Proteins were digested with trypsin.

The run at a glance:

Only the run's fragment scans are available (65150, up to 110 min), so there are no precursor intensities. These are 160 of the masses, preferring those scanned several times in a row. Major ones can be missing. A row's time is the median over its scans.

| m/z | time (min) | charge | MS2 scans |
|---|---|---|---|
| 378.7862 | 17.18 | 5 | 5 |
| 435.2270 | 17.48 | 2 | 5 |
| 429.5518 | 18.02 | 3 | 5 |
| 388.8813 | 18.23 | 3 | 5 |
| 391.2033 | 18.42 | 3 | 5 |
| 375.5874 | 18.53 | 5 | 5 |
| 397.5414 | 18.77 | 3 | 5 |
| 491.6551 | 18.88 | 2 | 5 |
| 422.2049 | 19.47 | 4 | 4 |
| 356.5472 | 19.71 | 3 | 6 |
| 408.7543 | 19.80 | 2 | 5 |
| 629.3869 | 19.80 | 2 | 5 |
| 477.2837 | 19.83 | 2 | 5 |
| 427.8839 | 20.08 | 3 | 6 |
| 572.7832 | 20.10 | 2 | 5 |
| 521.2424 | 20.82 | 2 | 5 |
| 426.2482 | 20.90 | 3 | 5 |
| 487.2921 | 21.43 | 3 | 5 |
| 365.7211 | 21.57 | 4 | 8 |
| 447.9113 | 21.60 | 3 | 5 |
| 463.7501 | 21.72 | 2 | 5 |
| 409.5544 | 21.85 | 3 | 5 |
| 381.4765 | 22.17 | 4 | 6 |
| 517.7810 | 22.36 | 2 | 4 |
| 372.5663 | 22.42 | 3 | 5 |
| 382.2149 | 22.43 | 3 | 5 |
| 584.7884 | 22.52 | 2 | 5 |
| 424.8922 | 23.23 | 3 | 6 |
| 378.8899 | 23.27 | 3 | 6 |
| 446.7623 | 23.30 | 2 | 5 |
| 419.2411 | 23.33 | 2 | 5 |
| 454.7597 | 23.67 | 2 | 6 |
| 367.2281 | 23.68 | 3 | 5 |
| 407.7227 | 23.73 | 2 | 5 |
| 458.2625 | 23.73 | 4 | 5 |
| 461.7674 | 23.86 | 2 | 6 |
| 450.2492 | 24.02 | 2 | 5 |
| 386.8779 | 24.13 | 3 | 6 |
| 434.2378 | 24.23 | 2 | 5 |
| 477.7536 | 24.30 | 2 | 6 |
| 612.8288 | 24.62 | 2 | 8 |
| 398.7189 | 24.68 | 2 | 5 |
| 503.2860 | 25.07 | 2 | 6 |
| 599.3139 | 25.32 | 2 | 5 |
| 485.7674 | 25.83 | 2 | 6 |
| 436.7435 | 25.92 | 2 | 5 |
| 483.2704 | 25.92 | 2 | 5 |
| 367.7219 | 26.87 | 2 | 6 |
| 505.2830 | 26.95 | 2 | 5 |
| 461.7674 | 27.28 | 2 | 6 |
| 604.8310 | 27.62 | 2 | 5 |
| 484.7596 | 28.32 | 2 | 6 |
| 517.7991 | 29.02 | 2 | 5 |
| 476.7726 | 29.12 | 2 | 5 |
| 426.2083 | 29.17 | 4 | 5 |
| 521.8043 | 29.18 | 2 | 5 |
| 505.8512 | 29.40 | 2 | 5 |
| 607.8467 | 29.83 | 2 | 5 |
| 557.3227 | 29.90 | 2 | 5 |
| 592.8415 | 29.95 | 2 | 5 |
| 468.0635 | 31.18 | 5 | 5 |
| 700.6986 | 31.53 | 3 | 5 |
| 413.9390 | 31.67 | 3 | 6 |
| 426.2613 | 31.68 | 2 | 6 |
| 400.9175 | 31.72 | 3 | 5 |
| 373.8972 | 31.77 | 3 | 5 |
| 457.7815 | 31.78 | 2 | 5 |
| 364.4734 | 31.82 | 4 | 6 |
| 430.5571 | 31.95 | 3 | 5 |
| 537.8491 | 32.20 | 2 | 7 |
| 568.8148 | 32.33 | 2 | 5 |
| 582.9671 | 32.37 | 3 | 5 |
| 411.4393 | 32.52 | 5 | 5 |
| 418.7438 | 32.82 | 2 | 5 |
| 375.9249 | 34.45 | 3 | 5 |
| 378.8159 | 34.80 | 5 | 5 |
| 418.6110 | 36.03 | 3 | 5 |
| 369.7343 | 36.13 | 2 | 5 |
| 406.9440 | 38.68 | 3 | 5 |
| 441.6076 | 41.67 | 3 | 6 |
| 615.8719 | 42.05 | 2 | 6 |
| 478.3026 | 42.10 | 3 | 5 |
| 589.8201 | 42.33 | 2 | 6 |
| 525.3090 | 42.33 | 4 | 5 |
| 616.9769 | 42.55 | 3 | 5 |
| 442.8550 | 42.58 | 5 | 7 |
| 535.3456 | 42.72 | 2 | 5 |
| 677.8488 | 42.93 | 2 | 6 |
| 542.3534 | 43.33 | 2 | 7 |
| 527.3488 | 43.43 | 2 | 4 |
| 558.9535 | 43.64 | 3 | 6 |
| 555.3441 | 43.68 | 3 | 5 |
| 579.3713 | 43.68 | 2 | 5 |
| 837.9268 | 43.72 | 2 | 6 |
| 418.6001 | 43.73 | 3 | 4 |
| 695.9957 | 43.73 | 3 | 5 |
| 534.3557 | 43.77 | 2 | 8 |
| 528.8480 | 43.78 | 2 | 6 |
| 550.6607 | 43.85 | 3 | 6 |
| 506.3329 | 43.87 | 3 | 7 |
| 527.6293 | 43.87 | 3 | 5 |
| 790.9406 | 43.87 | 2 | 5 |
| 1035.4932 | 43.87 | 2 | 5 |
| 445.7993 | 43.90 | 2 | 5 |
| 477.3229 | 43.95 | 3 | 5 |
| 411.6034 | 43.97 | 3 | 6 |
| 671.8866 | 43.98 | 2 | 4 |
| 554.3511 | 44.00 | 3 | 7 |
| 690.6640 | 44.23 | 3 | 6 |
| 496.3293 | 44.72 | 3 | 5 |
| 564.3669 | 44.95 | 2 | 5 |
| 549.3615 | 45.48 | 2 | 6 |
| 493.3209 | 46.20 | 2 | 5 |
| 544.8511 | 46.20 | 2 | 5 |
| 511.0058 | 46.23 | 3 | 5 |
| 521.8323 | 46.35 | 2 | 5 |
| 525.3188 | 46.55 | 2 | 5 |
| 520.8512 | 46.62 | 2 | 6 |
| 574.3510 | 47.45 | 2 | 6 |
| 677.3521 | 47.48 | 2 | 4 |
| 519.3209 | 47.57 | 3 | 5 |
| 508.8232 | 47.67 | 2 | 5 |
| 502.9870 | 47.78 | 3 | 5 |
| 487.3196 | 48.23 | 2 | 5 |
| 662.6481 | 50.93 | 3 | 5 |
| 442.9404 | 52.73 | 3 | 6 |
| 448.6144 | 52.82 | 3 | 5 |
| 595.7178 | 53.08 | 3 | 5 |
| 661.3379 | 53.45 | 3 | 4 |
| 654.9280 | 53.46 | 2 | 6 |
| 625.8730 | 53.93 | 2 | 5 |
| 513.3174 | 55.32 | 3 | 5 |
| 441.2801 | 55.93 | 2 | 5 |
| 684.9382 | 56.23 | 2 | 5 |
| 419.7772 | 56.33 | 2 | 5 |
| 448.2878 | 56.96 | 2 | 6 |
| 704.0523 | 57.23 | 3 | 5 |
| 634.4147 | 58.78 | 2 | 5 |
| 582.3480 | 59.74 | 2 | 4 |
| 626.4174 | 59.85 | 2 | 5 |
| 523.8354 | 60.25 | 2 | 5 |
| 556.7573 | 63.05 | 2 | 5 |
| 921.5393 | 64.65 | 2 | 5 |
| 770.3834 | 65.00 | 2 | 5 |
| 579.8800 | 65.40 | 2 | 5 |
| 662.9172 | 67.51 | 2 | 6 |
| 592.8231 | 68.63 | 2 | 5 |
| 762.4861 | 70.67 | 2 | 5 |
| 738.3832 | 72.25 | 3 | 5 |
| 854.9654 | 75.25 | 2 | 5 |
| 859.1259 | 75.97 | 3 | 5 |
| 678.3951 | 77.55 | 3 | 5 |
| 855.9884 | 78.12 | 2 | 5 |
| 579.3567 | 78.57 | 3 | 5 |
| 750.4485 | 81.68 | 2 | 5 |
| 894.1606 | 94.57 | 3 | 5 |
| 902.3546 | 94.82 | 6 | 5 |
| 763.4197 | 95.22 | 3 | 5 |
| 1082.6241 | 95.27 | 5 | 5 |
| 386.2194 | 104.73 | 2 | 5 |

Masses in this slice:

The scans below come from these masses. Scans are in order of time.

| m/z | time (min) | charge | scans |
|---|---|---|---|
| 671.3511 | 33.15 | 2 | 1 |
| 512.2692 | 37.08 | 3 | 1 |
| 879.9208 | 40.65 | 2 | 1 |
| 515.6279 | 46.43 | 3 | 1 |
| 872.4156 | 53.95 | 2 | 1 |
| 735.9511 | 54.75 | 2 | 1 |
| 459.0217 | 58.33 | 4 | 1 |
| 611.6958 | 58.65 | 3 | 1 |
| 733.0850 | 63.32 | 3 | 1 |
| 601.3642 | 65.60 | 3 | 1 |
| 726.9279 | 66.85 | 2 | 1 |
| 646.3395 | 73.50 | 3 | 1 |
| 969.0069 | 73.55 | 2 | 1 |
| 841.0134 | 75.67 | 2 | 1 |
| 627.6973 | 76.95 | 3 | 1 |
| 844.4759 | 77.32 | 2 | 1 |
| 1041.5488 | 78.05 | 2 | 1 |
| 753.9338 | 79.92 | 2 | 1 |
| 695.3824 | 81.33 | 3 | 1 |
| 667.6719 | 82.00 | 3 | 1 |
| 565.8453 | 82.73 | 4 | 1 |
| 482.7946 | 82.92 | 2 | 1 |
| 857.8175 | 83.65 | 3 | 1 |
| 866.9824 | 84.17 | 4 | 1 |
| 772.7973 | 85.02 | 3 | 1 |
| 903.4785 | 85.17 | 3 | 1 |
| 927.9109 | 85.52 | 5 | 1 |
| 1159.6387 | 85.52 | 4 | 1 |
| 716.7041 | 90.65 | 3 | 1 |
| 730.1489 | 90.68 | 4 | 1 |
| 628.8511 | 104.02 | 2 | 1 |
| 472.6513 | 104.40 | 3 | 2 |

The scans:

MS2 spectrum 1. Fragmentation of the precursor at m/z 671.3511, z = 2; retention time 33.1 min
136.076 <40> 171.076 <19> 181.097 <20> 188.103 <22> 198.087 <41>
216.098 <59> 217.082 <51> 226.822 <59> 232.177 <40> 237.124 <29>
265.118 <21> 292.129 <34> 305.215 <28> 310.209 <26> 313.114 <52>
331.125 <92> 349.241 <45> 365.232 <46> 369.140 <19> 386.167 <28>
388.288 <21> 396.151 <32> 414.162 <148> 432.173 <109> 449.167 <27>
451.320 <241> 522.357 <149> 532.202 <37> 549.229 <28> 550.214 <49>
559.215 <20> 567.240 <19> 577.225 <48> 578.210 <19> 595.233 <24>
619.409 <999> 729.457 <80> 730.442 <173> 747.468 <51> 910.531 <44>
Annotated peaks:
Imm-Y 136.076
NT-CO internal 188.103
NT-H2O internal 198.087
NT internal 216.098
b2 217.082
TY-CO internal 237.124
TY internal 265.118
YQ internal 292.129
cleaved tag 305.215
b3-H2O 313.114
b3 331.125
b4-H2O 414.162
b4 432.173
y1 451.320
y2 522.357
a5 567.240
b5-H2O 577.225
b5-NH3 578.210
b5 595.233
y3 619.409
y4-H2O 729.457
y4-NH3 730.442
y4 747.468
y5 910.531
Ranking:
* TDNTYQPAK[TMTpro]: very strong, 99%

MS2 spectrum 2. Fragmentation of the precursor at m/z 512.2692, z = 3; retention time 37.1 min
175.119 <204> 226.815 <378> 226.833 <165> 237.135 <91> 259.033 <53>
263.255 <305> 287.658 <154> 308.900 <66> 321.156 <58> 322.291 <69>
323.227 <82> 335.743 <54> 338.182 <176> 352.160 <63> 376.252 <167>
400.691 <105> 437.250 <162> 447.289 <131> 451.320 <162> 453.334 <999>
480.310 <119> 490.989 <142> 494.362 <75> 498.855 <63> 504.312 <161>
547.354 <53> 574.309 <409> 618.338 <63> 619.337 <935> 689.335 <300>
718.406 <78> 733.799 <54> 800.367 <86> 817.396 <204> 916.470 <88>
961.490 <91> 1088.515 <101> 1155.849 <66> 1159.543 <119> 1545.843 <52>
Annotated peaks:
y1 175.119
HV internal 237.135
y4++ 287.658
y2-NH3 321.156
y2 338.182
DHV internal 352.160
b1 376.252
y6-NH3++ 400.691
y3 437.250
b2 447.289
b3 504.312
y4 574.309
b4 619.337
y5 689.335
b5 718.406
y6-NH3 800.367
y6 817.396
y7 916.470
b7 961.490
y9 1088.515
y10 1159.543
Ranking:
* [TMTpro]-AAGDVQDHVYR: very strong, 99%

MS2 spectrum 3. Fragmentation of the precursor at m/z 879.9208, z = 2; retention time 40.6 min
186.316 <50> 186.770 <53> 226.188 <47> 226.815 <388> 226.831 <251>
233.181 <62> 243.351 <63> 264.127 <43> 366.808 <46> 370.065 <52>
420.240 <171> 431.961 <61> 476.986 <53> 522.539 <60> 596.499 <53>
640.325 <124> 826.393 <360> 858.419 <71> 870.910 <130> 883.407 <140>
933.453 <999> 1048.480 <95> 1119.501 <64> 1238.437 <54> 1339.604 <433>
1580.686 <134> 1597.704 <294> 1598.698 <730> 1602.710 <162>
Annotated peaks:
b1 420.240
b3 640.325
b5 826.393
y8-H2O 858.419
precursor-H2O++ 870.910
b6 883.407
y9 933.453
y10 1048.480
y11 1119.501
y13 1339.604
Ranking:
* [TMTpro]-DGYADGW[Oxidation]AQAGTAR: very weak, 35%

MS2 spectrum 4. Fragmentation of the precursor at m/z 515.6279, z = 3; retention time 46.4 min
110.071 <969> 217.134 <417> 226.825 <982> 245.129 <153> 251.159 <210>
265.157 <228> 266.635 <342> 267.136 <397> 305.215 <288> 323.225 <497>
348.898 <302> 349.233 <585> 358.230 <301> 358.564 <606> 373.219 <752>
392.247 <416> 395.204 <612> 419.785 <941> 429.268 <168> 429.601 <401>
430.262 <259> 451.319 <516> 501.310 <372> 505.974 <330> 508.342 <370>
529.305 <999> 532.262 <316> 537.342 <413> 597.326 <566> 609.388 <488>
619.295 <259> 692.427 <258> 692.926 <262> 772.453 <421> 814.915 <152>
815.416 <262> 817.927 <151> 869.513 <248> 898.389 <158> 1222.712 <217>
Annotated peaks:
Imm-H 110.071
b2++ 265.157
cleaved tag 305.215
b1 392.247
y1 451.319
a2 501.310
y2 508.342
b2 529.305
y3 609.388
y4 772.453
Ranking:
* [TMTpro]-SHPFYTGK[TMTpro]: strong, 95%

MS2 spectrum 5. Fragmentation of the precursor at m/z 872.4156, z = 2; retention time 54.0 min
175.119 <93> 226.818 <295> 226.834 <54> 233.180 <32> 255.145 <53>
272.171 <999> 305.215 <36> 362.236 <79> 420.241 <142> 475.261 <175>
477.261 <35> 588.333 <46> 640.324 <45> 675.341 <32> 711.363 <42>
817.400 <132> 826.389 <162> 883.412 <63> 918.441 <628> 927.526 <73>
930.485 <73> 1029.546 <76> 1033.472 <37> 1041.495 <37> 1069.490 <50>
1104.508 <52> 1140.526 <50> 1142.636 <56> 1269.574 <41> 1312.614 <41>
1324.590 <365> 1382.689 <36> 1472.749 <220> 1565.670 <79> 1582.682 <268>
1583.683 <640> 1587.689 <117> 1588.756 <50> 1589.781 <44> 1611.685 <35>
Annotated peaks:
y1 175.119
cleaved tag 305.215
b1 420.241
y5 475.261
b2 477.261
b3 640.324
y7 675.341
b4 711.363
b5 826.389
b6 883.412
y9 918.441
y10 1033.472
a7 1041.495
b7 1069.490
y11 1104.508
b8 1140.526
b9 1269.574
y13 1324.590
Ranking:
* [TMTpro]-DGYADGWAQ[Deamidated]AGTAR: very strong, 99%

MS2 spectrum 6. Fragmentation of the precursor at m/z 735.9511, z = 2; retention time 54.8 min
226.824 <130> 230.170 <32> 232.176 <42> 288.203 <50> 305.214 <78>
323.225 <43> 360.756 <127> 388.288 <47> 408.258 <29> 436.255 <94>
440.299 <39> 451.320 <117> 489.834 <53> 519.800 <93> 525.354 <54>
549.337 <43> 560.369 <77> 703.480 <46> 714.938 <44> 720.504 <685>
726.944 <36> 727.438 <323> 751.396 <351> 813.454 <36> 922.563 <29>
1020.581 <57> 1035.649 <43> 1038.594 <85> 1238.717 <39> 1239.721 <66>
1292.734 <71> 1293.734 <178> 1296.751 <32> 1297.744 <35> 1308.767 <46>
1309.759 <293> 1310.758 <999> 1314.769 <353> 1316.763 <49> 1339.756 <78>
Annotated peaks:
cleaved tag 305.214
a1 408.258
b1 436.255
y1 451.320
b2 549.337
y3-NH3 703.480
y3 720.504
precursor-H2O++ 726.944
precursor-NH3++ 727.438
b4 751.396
y5 922.563
b6 1020.581
y6 1035.649
Ranking:
* [TMTpro]-MISDIRK[TMTpro]: strong, 95%

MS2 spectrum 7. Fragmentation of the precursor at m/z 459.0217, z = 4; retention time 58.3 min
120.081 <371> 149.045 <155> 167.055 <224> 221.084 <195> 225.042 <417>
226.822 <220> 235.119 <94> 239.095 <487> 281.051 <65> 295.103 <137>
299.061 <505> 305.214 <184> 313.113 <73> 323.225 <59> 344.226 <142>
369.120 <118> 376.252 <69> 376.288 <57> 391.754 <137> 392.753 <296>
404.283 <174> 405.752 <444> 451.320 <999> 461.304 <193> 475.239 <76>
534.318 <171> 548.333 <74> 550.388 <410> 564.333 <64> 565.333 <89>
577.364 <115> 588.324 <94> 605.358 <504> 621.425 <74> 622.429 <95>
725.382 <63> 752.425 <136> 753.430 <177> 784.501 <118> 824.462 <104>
Annotated peaks:
cleaved tag 305.214
y3++ 344.226
a1 376.288
y4++ 392.753
b1 404.283
y1 451.320
b2 461.304
b3 548.333
y2 550.388
y4 784.501
Ranking:
* [TMTpro]-VGSC[Carbamidomethyl]GAVLPHVK[TMTpro] as its M+1 isotope: very strong, 99%

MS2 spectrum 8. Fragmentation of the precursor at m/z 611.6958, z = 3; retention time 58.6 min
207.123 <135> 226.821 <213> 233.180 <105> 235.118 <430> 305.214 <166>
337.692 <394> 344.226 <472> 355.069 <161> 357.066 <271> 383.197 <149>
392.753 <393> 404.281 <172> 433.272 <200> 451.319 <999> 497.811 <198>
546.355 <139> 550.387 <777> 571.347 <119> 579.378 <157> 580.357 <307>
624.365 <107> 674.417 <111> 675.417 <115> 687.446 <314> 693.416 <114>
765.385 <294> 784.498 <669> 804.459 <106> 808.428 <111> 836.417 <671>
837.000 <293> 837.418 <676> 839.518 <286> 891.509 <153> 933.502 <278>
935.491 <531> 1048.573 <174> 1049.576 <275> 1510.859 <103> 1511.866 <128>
Annotated peaks:
PH-CO internal 207.123
PH internal 235.118
cleaved tag 305.214
y3++ 344.226
y4++ 392.753
b1 404.281
y1 451.319
y2 550.387
y3 687.446
b5 765.385
y4 784.498
a6 808.428
b6 836.417
b6 isotope 837.418
b7 935.491
b8 1048.573
b8 isotope 1049.576
Ranking:
* [TMTpro]-VGSC[Carbamidomethyl]GAVLPHVK[TMTpro] as its M+1 isotope: very strong, 99%

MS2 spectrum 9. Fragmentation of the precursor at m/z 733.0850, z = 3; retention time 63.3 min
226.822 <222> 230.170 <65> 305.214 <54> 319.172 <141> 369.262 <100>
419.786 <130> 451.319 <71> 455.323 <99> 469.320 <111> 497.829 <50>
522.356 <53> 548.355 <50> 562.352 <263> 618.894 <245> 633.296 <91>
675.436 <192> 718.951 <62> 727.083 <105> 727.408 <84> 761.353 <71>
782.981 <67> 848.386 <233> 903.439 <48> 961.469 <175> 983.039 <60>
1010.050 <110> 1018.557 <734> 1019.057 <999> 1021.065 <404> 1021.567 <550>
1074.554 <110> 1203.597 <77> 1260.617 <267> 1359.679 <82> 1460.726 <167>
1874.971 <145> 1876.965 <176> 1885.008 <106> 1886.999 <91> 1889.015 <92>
Annotated peaks:
cleaved tag 305.214
y3 319.172
b1++ 369.262
b2++ 419.786
b3++ 469.320
b4++ 497.829
b5++ 562.352
b6++ 618.894
y6 633.296
b7++ 675.436
b8++ 718.951
precursor-H2O+++ 727.083
precursor-NH3+++ 727.408
y7 761.353
b9++ 782.981
y8 848.386
y9 961.469
y10 1074.554
y11 1203.597
y12 1260.617
y13 1359.679
y14 1460.726
Ranking:
* [TMTpro]-K[TMTpro]TVGELLSQANEGSR: very strong, 99%

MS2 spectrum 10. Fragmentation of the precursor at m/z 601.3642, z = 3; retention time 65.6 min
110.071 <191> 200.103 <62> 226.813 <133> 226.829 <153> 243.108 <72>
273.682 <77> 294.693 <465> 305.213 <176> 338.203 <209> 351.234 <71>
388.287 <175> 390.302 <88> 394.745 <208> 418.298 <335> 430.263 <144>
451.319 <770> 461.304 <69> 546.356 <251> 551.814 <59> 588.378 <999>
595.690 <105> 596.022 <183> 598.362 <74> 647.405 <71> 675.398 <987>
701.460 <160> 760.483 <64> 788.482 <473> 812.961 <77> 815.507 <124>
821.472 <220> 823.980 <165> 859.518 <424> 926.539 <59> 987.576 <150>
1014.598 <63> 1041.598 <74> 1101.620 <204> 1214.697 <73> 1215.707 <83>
Annotated peaks:
Imm-H 110.071
AQ internal 200.103
QN internal 243.108
y2++ 294.693
cleaved tag 305.213
y3++ 351.234
a1 390.302
b1 418.298
y1 451.319
b2 546.356
y2 588.378
precursor-NH3+++ 595.690
precursor-NH3+++ isotope 596.022
a3 647.405
b3 675.398
y3 701.460
a4 760.483
b4 788.482
y4 815.507
b5 859.518
y5-NH3 926.539
b6 987.576
y6 1014.598
b7 1101.620
b8 1214.697
b8 isotope 1215.707
Ranking:
* [TMTpro]-IQELAQNIHK[TMTpro]: very strong, 99%

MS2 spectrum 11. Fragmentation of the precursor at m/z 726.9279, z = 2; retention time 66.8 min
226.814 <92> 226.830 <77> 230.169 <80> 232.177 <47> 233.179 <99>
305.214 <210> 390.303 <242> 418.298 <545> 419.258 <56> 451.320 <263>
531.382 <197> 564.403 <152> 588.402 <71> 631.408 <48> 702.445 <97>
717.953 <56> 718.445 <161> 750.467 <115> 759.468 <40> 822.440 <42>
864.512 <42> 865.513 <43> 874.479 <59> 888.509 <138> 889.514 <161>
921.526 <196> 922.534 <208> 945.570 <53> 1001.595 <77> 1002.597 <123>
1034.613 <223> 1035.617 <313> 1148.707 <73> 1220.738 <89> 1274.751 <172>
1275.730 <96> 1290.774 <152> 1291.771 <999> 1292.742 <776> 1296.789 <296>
Annotated peaks:
cleaved tag 305.214
b1 419.258
b3 631.408
b4 718.445
y7 822.440
y8 921.526
y8 isotope 922.534
b6 945.570
y9 1034.613
Ranking:
* [TMTpro]-NIVSLNYAVR: strong, 90%
Likely co-fragmented peptide: [TMTpro]-ILGNGELK[TMTpro]/2 at m/z 726.46, with y1 451.320, b2 531.382, y2 564.403, b3 588.402, b4 702.445, y4 750.467, b5 759.468, y5 864.512, b6 888.509, b7 1001.595

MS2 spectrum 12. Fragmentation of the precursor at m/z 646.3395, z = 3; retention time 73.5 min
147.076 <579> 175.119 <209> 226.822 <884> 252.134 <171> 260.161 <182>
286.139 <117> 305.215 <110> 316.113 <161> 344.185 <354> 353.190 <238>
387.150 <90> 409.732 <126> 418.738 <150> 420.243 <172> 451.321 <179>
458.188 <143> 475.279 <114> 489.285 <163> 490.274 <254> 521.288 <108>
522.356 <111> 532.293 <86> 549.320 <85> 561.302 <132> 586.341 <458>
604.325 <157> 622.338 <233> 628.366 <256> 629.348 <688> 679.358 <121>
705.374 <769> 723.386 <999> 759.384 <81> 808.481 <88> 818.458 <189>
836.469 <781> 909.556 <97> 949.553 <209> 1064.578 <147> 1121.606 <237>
Annotated peaks:
y1 147.076
y2 260.161
IDG internal 286.139
cleaved tag 305.215
GEE internal 316.113
GEEA internal 387.150
b1 420.243
b2 521.288
b3-H2O 604.325
b3 622.338
b4-H2O 705.374
b4 723.386
b5-H2O 818.458
b5 836.469
b6 949.553
b7 1064.578
b8 1121.606
Ranking:
* [TMTpro]-DTTTIIDGVGEEAAIQ: very strong, 99%

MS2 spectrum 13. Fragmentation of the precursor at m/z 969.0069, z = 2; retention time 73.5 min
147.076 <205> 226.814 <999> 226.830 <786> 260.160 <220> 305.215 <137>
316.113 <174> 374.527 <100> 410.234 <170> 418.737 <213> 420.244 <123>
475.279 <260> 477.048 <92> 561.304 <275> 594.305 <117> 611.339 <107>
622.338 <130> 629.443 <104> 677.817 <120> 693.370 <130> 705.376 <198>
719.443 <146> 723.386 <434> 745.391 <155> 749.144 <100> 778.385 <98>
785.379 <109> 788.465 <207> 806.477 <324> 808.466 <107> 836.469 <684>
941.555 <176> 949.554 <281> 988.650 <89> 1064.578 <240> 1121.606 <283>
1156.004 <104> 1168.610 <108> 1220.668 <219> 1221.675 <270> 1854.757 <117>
Same neutral mass as scan 12, at another charge and at about the same time. The peaks in common include scan 12's b3, b4, b5, b6, b7, b8, y1 and y2.
Annotated peaks:
y1 147.076
y2 260.160
cleaved tag 305.215
GEE internal 316.113
b1 420.244
b3 622.338
b4-H2O 705.376
b4 723.386
b5 836.469
b6 949.554
b7 1064.578
b8 1121.606
b9 1220.668
b9 isotope 1221.675
Ranking:
* [TMTpro]-DTTTIIDGVGEEAAIQ: very strong, 99%

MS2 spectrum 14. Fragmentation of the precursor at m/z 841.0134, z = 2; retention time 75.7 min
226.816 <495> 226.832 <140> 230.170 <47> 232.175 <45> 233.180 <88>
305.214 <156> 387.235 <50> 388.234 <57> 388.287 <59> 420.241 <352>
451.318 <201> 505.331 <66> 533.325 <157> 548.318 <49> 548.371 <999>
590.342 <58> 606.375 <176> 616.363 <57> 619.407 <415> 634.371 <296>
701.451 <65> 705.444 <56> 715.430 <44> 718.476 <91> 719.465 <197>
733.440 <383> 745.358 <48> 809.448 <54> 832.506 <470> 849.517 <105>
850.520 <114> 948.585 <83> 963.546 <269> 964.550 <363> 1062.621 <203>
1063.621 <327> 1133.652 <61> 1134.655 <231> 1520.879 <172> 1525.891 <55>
Annotated peaks:
cleaved tag 305.214
b1 420.241
y1 451.318
a2 505.331
b2 533.325
y2 548.371
a3 606.375
b3-H2O 616.363
y3 619.407
b3 634.371
y4-NH3 701.451
a4 705.444
b4-H2O 715.430
y4 718.476
b4 733.440
b5 832.506
y5 849.517
y5 isotope 850.520
y6 948.585
b6 963.546
b7 1062.621
b8 1133.652
Ranking:
* [TMTpro]-DITVVMVAPK[TMTpro]: very strong, 99%

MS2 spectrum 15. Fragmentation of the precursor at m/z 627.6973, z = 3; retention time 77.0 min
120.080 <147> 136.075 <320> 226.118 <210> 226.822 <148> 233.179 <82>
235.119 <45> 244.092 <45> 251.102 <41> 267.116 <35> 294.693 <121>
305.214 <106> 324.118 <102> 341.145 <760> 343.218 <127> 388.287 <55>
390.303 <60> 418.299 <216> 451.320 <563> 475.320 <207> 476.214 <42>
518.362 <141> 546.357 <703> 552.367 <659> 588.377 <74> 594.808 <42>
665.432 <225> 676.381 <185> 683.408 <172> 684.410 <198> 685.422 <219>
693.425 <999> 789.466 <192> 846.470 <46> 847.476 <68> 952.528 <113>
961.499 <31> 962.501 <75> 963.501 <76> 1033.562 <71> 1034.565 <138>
Annotated peaks:
Imm-F 120.080
Imm-Y 136.075
y2++ 294.693
cleaved tag 305.214
y3++ 343.218
a1 390.303
b1 418.299
y1 451.320
y2 588.377
b3 676.381
b4 789.466
b5 952.528
Ranking:
* [TMTpro]-IEQ[Deamidated]LYPFPHK[TMTpro]: very strong, 98%

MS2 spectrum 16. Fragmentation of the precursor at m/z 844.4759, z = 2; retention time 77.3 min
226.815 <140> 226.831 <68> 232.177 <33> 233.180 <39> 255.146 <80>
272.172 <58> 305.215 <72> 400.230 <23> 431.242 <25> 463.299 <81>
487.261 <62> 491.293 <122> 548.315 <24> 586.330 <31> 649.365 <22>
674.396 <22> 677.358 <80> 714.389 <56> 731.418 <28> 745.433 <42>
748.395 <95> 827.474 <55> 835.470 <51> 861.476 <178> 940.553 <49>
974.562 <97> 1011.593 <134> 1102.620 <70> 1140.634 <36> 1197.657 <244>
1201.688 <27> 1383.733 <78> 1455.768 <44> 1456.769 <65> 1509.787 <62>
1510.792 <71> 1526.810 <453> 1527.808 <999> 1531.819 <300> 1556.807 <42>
Annotated peaks:
y2-NH3 255.146
y2 272.172
cleaved tag 305.215
y3 400.230
a1 463.299
y4 487.261
b1 491.293
b2 548.315
y5 586.330
a3 649.365
b3 677.358
y6 714.389
b4 748.395
y7 827.474
precursor-H2O++ 835.470
b5 861.476
y8 940.553
b6 974.562
y9 1011.593
b7 1102.620
y10 1140.634
y11 1197.657
b8 1201.688
Ranking:
* [TMTpro]-WGEALIQVSQPR: very strong, 99%

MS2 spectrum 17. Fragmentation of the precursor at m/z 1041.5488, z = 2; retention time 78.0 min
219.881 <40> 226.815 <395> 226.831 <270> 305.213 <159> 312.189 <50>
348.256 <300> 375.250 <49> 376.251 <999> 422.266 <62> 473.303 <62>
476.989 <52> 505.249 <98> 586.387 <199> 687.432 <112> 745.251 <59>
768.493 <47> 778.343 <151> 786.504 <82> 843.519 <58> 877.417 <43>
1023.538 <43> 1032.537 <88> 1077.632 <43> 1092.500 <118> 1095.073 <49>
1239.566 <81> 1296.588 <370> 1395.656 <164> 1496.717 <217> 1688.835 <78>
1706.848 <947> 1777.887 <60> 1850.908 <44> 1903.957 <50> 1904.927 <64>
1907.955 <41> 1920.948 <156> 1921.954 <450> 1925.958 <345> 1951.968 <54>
Annotated peaks:
cleaved tag 305.213
PLT internal 312.189
a1 348.256
b1 376.251
b2 473.303
y4 505.249
b3 586.387
b4 687.432
b5-H2O 768.493
y7 778.343
b5 786.504
b6 843.519
y8 877.417
precursor-H2O++ 1032.537
b8 1077.632
y10 1092.500
y11 1239.566
y12 1296.588
y13 1395.656
y14 1496.717
y16-H2O 1688.835
y16 1706.848
b16 1907.955
Ranking:
* [TMTpro]-APLTVGFSQVGSESGWR: very strong, 99%

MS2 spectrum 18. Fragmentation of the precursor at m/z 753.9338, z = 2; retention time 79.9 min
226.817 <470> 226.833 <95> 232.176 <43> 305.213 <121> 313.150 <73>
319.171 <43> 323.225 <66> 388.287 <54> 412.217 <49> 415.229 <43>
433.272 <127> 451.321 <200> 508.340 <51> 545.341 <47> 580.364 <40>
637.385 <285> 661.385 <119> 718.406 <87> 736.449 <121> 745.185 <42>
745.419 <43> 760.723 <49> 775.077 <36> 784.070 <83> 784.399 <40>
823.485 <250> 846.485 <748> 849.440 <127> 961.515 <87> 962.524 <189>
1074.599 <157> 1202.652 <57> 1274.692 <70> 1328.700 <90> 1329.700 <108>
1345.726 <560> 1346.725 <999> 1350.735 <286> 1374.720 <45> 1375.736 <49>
Annotated peaks:
cleaved tag 305.213
y3 319.171
y4-NH3 415.229
b1 433.272
y5 545.341
b3 661.385
b4 718.406
precursor-NH3++ 745.419
y8 846.485
b5 849.440
y9 961.515
b6 962.524
y10 1074.599
Ranking:
* [TMTpro]-QIDGMLLLGSR: very strong, 99%

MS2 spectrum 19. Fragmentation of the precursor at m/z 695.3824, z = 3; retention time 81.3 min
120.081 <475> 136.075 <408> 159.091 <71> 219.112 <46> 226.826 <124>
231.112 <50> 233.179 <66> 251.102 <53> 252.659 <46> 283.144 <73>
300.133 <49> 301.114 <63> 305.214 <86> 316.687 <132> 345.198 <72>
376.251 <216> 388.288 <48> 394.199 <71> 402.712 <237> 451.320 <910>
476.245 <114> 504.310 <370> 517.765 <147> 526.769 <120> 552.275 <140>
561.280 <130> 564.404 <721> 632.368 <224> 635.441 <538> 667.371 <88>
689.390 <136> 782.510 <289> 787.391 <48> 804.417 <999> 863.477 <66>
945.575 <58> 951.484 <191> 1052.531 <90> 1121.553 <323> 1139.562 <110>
Annotated peaks:
Imm-F 120.081
Imm-Y 136.075
FA internal 219.112
SY internal 251.102
QGD internal 301.114
cleaved tag 305.214
b1 376.251
y1 451.320
b2 504.310
y2 564.404
b3 632.368
y3 635.441
b4 689.390
y4 782.510
b5-NH3 787.391
b5 804.417
y5 945.575
b6 951.484
b7 1052.531
b8-H2O 1121.553
b8 1139.562
Ranking:
* [TMTpro]-AQQGDFTSYFALK[TMTpro]: very strong, 99%

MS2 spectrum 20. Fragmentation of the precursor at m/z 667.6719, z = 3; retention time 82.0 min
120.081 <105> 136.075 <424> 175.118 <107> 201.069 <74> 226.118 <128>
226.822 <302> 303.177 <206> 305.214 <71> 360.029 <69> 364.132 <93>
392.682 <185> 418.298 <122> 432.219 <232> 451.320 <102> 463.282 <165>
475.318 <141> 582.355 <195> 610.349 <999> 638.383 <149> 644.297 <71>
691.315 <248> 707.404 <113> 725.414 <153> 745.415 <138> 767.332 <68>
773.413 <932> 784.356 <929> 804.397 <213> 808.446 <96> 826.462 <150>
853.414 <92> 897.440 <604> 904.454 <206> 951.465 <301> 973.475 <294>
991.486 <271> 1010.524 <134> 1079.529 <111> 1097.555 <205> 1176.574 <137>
Annotated peaks:
Imm-F 120.081
Imm-Y 136.075
y1 175.118
y2 303.177
cleaved tag 305.214
y7++ 392.682
y3 432.219
b2 463.282
a3 582.355
b3 610.349
y5 644.297
a4 745.415
y7-NH3 767.332
b4 773.413
y7 784.356
y8 897.440
b5 904.454
b6-H2O 973.475
b6 991.486
y9 1010.524
y10 1097.555
Ranking:
* [TMTpro]-TGFYMSLIGT[Dehydrated]PDEQR: strong, 85%

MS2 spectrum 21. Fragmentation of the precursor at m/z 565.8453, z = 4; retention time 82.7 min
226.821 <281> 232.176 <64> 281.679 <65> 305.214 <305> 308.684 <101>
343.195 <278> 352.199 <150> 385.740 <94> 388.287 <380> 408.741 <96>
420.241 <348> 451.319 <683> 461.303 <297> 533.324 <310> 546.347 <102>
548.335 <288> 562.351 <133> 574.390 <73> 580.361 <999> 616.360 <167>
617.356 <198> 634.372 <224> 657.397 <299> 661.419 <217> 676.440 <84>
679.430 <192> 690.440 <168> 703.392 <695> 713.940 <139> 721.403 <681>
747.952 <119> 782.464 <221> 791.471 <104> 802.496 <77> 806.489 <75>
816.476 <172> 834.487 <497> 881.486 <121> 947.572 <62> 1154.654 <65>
Annotated peaks:
y2-H2O++ 281.679
cleaved tag 305.214
b1 420.241
y1 451.319
b2 533.324
K[TMTpro]D internal 548.335
y2-H2O 562.351
y2 580.361
b3-H2O 616.360
b3 634.372
y6++ 657.397
y3-H2O 661.419
y3 679.430
b7++ 690.440
b4-H2O 703.392
y7++ 713.940
b4 721.403
b8++ 747.952
b9-H2O++ 782.464
b9++ 791.471
a5 806.489
b5-H2O 816.476
b5 834.487
y5 881.486
b6 947.572
Ranking:
* [TMTpro]-DITSLIK[TMTpro]DSVEK[TMTpro]: very strong, 99%

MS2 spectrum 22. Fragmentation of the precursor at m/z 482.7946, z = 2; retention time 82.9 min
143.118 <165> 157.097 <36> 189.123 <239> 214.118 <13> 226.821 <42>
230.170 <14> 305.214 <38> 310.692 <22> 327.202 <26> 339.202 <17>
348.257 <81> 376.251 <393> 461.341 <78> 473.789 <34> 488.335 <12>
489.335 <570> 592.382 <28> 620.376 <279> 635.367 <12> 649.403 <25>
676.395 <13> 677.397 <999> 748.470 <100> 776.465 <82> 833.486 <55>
Annotated peaks:
GV internal 157.097
y2 189.123
GVG internal 214.118
cleaved tag 305.214
y4-H2O 327.202
a1 348.257
b1 376.251
a2 461.341
precursor-H2O++ 473.789
b2 489.335
a3 592.382
b3 620.376
a4 649.403
b4 677.397
a5 748.470
b5 776.465
b6 833.486
Ranking:
* [TMTpro]-AIMGVGL: weak, 50%
* [TMTpro]-AIMGVGI: weak, 50%
These differ only by I and L, which have the same mass.

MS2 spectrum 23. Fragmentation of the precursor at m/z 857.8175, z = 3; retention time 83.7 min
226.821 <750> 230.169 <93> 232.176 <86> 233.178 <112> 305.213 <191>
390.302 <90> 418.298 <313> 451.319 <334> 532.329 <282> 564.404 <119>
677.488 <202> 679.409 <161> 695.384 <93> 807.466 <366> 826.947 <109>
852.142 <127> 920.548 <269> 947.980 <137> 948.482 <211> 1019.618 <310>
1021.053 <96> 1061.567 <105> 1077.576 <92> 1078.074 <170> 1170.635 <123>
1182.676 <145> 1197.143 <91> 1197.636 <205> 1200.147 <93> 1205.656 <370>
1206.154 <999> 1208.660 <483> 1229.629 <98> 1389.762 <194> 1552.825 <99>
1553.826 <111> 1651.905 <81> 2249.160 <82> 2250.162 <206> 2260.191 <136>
Annotated peaks:
cleaved tag 305.213
a1 390.302
b1 418.298
y1 451.319
y6++ 532.329
y2 564.404
y3 677.488
b3 679.409
y9++ 695.384
b4 807.466
precursor-NH3+++ 852.142
b5 920.548
b13++ 947.980
b13++ isotope 948.482
b6 1019.618
y15++ 1077.576
y15++ isotope 1078.074
b7 1182.676
y9 1389.762
y10 1552.825
y10 isotope 1553.826
y11 1651.905
Ranking:
* [TMTpro]-LNFQIVYPNDRDDLLK[TMTpro]: very strong, 99%

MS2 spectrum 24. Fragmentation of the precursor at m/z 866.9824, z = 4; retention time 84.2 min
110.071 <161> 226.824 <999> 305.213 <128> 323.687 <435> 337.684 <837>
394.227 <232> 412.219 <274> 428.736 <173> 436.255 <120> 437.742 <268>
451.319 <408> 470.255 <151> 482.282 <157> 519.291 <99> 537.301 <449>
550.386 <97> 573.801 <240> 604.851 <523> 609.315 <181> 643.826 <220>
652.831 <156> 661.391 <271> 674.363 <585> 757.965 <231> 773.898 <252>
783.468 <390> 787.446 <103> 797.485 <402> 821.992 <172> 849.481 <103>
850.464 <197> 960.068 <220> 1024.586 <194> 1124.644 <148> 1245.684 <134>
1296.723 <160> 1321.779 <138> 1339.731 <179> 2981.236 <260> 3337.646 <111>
Annotated peaks:
Imm-H 110.071
cleaved tag 305.213
b3++ 337.684
b4++ 394.227
b5-H2O++ 428.736
b1 436.255
b5++ 437.742
b2-H2O 519.291
b2 537.301
b9++ 573.801
b10++ 609.315
b11-H2O++ 643.826
b11++ 652.831
b3 674.363
y11++ 757.965
b13++ 773.898
b4 787.446
y7 797.485
y12++ 821.992
y14++ 960.068
y15++ 1024.586
y17++ 1124.644
y21++ 1245.684
y23++ 1339.731
Ranking:
* [TMTpro]-MTHISTGGGASLEYLQGDK[TMTpro]LPGLEILR: very strong, 99%

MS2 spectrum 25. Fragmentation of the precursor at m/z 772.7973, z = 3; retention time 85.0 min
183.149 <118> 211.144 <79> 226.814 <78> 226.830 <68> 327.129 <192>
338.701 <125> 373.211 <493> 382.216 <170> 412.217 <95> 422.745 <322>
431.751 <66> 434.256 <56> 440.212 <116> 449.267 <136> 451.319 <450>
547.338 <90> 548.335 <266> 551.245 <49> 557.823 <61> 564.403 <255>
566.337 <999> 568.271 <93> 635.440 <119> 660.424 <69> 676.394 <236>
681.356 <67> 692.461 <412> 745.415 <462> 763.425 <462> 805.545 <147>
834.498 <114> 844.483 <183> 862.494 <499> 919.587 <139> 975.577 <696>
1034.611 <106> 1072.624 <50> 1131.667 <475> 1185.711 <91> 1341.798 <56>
Annotated peaks:
LP-CO internal 183.149
LP internal 211.144
PND internal 327.129
IPND internal 440.212
b2 449.267
y1 451.319
b3 548.335
y8-NH3++ 557.823
y2 564.403
y8++ 566.337
PNDLGA internal 568.271
y3 635.440
b4 676.394
y4 692.461
b5-H2O 745.415
b5 763.425
y5 805.545
a6 834.498
b6-H2O 844.483
b6 862.494
b7 975.577
y7 1034.611
b8 1072.624
y8 1131.667
b9 1185.711
y10 1341.798
Ranking:
* [TMTpro]-GSVQSVLPIPNDLGAIK[TMTpro]: very strong, 99%

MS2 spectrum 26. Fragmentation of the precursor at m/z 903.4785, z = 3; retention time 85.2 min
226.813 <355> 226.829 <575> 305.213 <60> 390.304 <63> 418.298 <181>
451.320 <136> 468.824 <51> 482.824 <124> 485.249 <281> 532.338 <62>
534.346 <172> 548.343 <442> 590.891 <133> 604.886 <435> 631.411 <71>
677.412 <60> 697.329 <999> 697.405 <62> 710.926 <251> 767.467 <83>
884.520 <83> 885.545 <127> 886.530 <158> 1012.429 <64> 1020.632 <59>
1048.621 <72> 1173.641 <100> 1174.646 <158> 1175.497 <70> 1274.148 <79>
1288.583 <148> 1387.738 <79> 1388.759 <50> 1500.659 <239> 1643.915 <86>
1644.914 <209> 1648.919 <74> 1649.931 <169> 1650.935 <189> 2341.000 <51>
Annotated peaks:
cleaved tag 305.213
a1 390.304
b1 418.298
b3++ 482.824
y3 485.249
b4++ 548.343
b5++ 604.886
y5 697.329
b7++ 710.926
b8++ 767.467
b10++ 884.520
y8 1012.429
y9 1175.497
y10 1288.583
y12 1500.659
Ranking:
* [TMTpro]-IK[TMTpro]NMLPDLYAEDPDFYR: very strong, 99%

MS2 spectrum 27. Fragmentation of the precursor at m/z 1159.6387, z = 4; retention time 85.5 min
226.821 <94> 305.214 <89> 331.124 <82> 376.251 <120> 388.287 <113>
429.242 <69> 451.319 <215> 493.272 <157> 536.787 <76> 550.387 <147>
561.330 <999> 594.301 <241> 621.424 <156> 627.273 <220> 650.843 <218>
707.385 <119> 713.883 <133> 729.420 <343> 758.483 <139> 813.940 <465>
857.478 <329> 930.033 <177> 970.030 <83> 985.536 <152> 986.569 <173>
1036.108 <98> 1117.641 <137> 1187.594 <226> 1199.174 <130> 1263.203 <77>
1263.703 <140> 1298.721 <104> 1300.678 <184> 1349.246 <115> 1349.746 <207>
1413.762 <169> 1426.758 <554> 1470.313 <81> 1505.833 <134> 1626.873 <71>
Annotated peaks:
cleaved tag 305.214
QSD internal 331.124
b1 376.251
y1 451.319
y2 550.387
b3 561.330
y3 621.424
PAQQSD internal 627.273
y11++ 713.883
b5 729.420
y4 758.483
b6 857.478
y12++ 930.033
b7 985.536
y13++ 986.569
y14++ 1036.108
y15++ 1117.641
b9 1187.594
y16++ 1199.174
y17++ 1263.203
y17++ isotope 1263.703
y18++ 1298.721
b10 1300.678
y19++ 1349.246
y19++ isotope 1349.746
b11 1413.762
y11 1426.758
b13 1626.873
Ranking:
* [TMTpro]-AGQPAQQSDLINVAQLTAQYYVLK[TMTpro]PEAGNAEHAVK[TMTpro]: very strong, 99%

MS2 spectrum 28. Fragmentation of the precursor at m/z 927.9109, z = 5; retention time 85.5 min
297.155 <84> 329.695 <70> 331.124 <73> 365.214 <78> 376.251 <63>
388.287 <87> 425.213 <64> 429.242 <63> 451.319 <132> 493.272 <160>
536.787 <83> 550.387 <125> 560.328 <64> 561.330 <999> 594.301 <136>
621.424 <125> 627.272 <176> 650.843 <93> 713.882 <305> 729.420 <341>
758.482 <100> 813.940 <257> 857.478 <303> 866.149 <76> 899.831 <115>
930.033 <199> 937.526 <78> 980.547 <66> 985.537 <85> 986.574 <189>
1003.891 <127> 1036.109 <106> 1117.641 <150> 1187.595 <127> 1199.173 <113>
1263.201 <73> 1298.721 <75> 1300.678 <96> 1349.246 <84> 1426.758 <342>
The same neutral mass as scan 27, at another charge and at about the same time. The peaks in common include scan 27's y12++, y13++, y14++, y15++, y16++, y17++, y18++ and y19++.
Annotated peaks:
QPA internal 297.155
QSD internal 331.124
b1 376.251
QPAQ internal 425.213
y1 451.319
y2 550.387
b3 561.330
y3 621.424
PAQQSD internal 627.272
y11++ 713.882
b5 729.420
y4 758.482
b6 857.478
y18+++ 866.149
y19+++ 899.831
y12++ 930.033
y20+++ 937.526
b7 985.537
y13++ 986.574
y22+++ 1003.891
y14++ 1036.109
y15++ 1117.641
b9 1187.595
y16++ 1199.173
y17++ 1263.201
y18++ 1298.721
b10 1300.678
y19++ 1349.246
y11 1426.758
Ranking:
* [TMTpro]-AGQPAQQSDLINVAQLTAQYYVLK[TMTpro]PEAGNAEHAVK[TMTpro]: very strong, 99%

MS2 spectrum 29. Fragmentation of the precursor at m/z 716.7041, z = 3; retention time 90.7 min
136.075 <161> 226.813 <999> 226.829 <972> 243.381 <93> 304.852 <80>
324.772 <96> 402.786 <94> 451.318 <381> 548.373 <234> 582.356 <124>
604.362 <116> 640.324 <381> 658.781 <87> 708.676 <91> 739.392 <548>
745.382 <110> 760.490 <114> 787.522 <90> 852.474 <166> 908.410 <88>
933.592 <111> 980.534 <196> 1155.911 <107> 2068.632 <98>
Annotated peaks:
Imm-Y 136.075
y1 451.318
y2 582.356
b3 640.324
b4 739.392
b5 852.474
b6 980.534
Ranking:
* [TMTpro]-GYDVLQYFEM[Oxidation]MK[TMTpro]: very strong, 98%

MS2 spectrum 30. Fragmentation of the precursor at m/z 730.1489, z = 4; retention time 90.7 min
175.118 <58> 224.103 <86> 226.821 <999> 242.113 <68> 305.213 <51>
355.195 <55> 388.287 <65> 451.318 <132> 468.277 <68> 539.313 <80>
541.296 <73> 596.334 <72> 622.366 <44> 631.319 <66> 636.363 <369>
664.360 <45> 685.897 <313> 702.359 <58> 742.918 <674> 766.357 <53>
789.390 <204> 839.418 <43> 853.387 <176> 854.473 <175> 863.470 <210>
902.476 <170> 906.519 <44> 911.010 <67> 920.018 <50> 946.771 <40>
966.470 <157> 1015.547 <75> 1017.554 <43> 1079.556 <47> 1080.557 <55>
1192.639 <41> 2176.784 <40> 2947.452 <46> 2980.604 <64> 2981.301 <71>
Annotated peaks:
y1 175.118
PGS-H2O internal 224.103
PGS internal 242.113
cleaved tag 305.213
PGSI internal 355.195
b1 468.277
b2 539.313
b3 596.334
y5-CH4SO 631.319
b6++ 636.363
b7++ 685.897
y6-CH4SO 702.359
b8++ 742.918
y6 766.357
y7-CH4SO 789.390
b5 839.418
y7 853.387
b11-H2O++ 854.473
b11++ 863.470
y8-CH4SO 902.476
b12-H2O++ 911.010
b12++ 920.018
y8 966.470
y9 1079.556
y9 isotope 1080.557
y10 1192.639
Ranking:
* [TMTpro]-YAGQDK[TMTpro]VNPGSIILSAEMM[Oxidation]LR: weak, 50%
* [TMTpro]-YAGQDK[TMTpro]VNPGSIILSAEM[Oxidation]MLR: weak, 45%
The peaks do not settle the modification site.

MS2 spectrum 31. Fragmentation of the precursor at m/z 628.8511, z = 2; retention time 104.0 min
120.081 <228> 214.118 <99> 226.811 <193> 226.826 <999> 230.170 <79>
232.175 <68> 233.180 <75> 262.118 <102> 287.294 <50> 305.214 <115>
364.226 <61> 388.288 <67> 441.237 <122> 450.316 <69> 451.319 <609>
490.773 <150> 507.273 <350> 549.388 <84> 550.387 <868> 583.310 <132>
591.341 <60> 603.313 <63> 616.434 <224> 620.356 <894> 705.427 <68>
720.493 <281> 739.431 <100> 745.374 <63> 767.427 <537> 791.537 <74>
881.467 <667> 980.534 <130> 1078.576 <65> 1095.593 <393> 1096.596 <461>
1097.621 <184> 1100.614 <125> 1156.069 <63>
Annotated peaks: no assignments
Ranking: unidentified

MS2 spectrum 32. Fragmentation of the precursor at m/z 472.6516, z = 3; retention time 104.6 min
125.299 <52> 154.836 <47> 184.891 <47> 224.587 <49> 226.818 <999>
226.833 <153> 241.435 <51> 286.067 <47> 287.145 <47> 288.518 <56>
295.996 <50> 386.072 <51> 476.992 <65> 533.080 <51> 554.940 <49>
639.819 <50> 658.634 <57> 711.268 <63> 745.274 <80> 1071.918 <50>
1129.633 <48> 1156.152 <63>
Annotated peaks: no assignments
Ranking: none found

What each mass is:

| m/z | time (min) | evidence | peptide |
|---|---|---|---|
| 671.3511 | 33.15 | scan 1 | TDNTYQPAK[TMTpro] |
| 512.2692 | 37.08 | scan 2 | [TMTpro]-AAGDVQDHVYR |
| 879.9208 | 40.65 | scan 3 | [TMTpro]-DGYADGW[Oxidation]AQAGTAR (only a guess) |
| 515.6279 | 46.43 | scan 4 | [TMTpro]-SHPFYTGK[TMTpro] |
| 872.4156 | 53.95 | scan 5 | [TMTpro]-DGYADGWAQ[Deamidated]AGTAR |
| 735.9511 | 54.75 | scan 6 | [TMTpro]-MISDIRK[TMTpro] |
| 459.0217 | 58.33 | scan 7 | [TMTpro]-VGSC[Carbamidomethyl]GAVLPHVK[TMTpro] as its M+1 isotope |
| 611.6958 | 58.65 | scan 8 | [TMTpro]-VGSC[Carbamidomethyl]GAVLPHVK[TMTpro] as its M+1 isotope |
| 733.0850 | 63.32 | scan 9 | [TMTpro]-K[TMTpro]TVGELLSQANEGSR |
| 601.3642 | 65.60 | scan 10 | [TMTpro]-IQELAQNIHK[TMTpro] |
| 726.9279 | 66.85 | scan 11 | [TMTpro]-NIVSLNYAVR |
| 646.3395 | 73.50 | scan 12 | [TMTpro]-DTTTIIDGVGEEAAIQ |
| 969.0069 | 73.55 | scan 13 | [TMTpro]-DTTTIIDGVGEEAAIQ |
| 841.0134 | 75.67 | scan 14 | [TMTpro]-DITVVMVAPK[TMTpro] |
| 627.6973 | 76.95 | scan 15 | [TMTpro]-IEQ[Deamidated]LYPFPHK[TMTpro] |
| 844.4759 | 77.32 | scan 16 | [TMTpro]-WGEALIQVSQPR |
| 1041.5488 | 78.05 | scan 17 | [TMTpro]-APLTVGFSQVGSESGWR |
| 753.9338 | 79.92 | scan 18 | [TMTpro]-QIDGMLLLGSR |
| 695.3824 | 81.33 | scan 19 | [TMTpro]-AQQGDFTSYFALK[TMTpro] |
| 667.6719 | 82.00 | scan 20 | [TMTpro]-TGFYMSLIGT[Dehydrated]PDEQR |
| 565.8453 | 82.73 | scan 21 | [TMTpro]-DITSLIK[TMTpro]DSVEK[TMTpro] |
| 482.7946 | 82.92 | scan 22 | [TMTpro]-AIMGVGL (I or L uncertain) |
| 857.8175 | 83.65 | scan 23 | [TMTpro]-LNFQIVYPNDRDDLLK[TMTpro] |
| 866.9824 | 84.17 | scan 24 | [TMTpro]-MTHISTGGGASLEYLQGDK[TMTpro]LPGLEILR |
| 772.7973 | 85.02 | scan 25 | [TMTpro]-GSVQSVLPIPNDLGAIK[TMTpro] |
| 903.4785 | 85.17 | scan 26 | [TMTpro]-IK[TMTpro]NMLPDLYAEDPDFYR |
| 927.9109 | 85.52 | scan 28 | [TMTpro]-AGQPAQQSDLINVAQLTAQYYVLK[TMTpro]PEAGNAEHAVK[TMTpro] |
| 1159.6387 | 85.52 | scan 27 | [TMTpro]-AGQPAQQSDLINVAQLTAQYYVLK[TMTpro]PEAGNAEHAVK[TMTpro] |
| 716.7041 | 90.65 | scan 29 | [TMTpro]-GYDVLQYFEM[Oxidation]MK[TMTpro] |
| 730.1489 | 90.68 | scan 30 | [TMTpro]-YAGQDK[TMTpro]VNPGSIILSAEMM[Oxidation]LR (site uncertain) |
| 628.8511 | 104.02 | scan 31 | unassigned |
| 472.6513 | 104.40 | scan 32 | unassigned |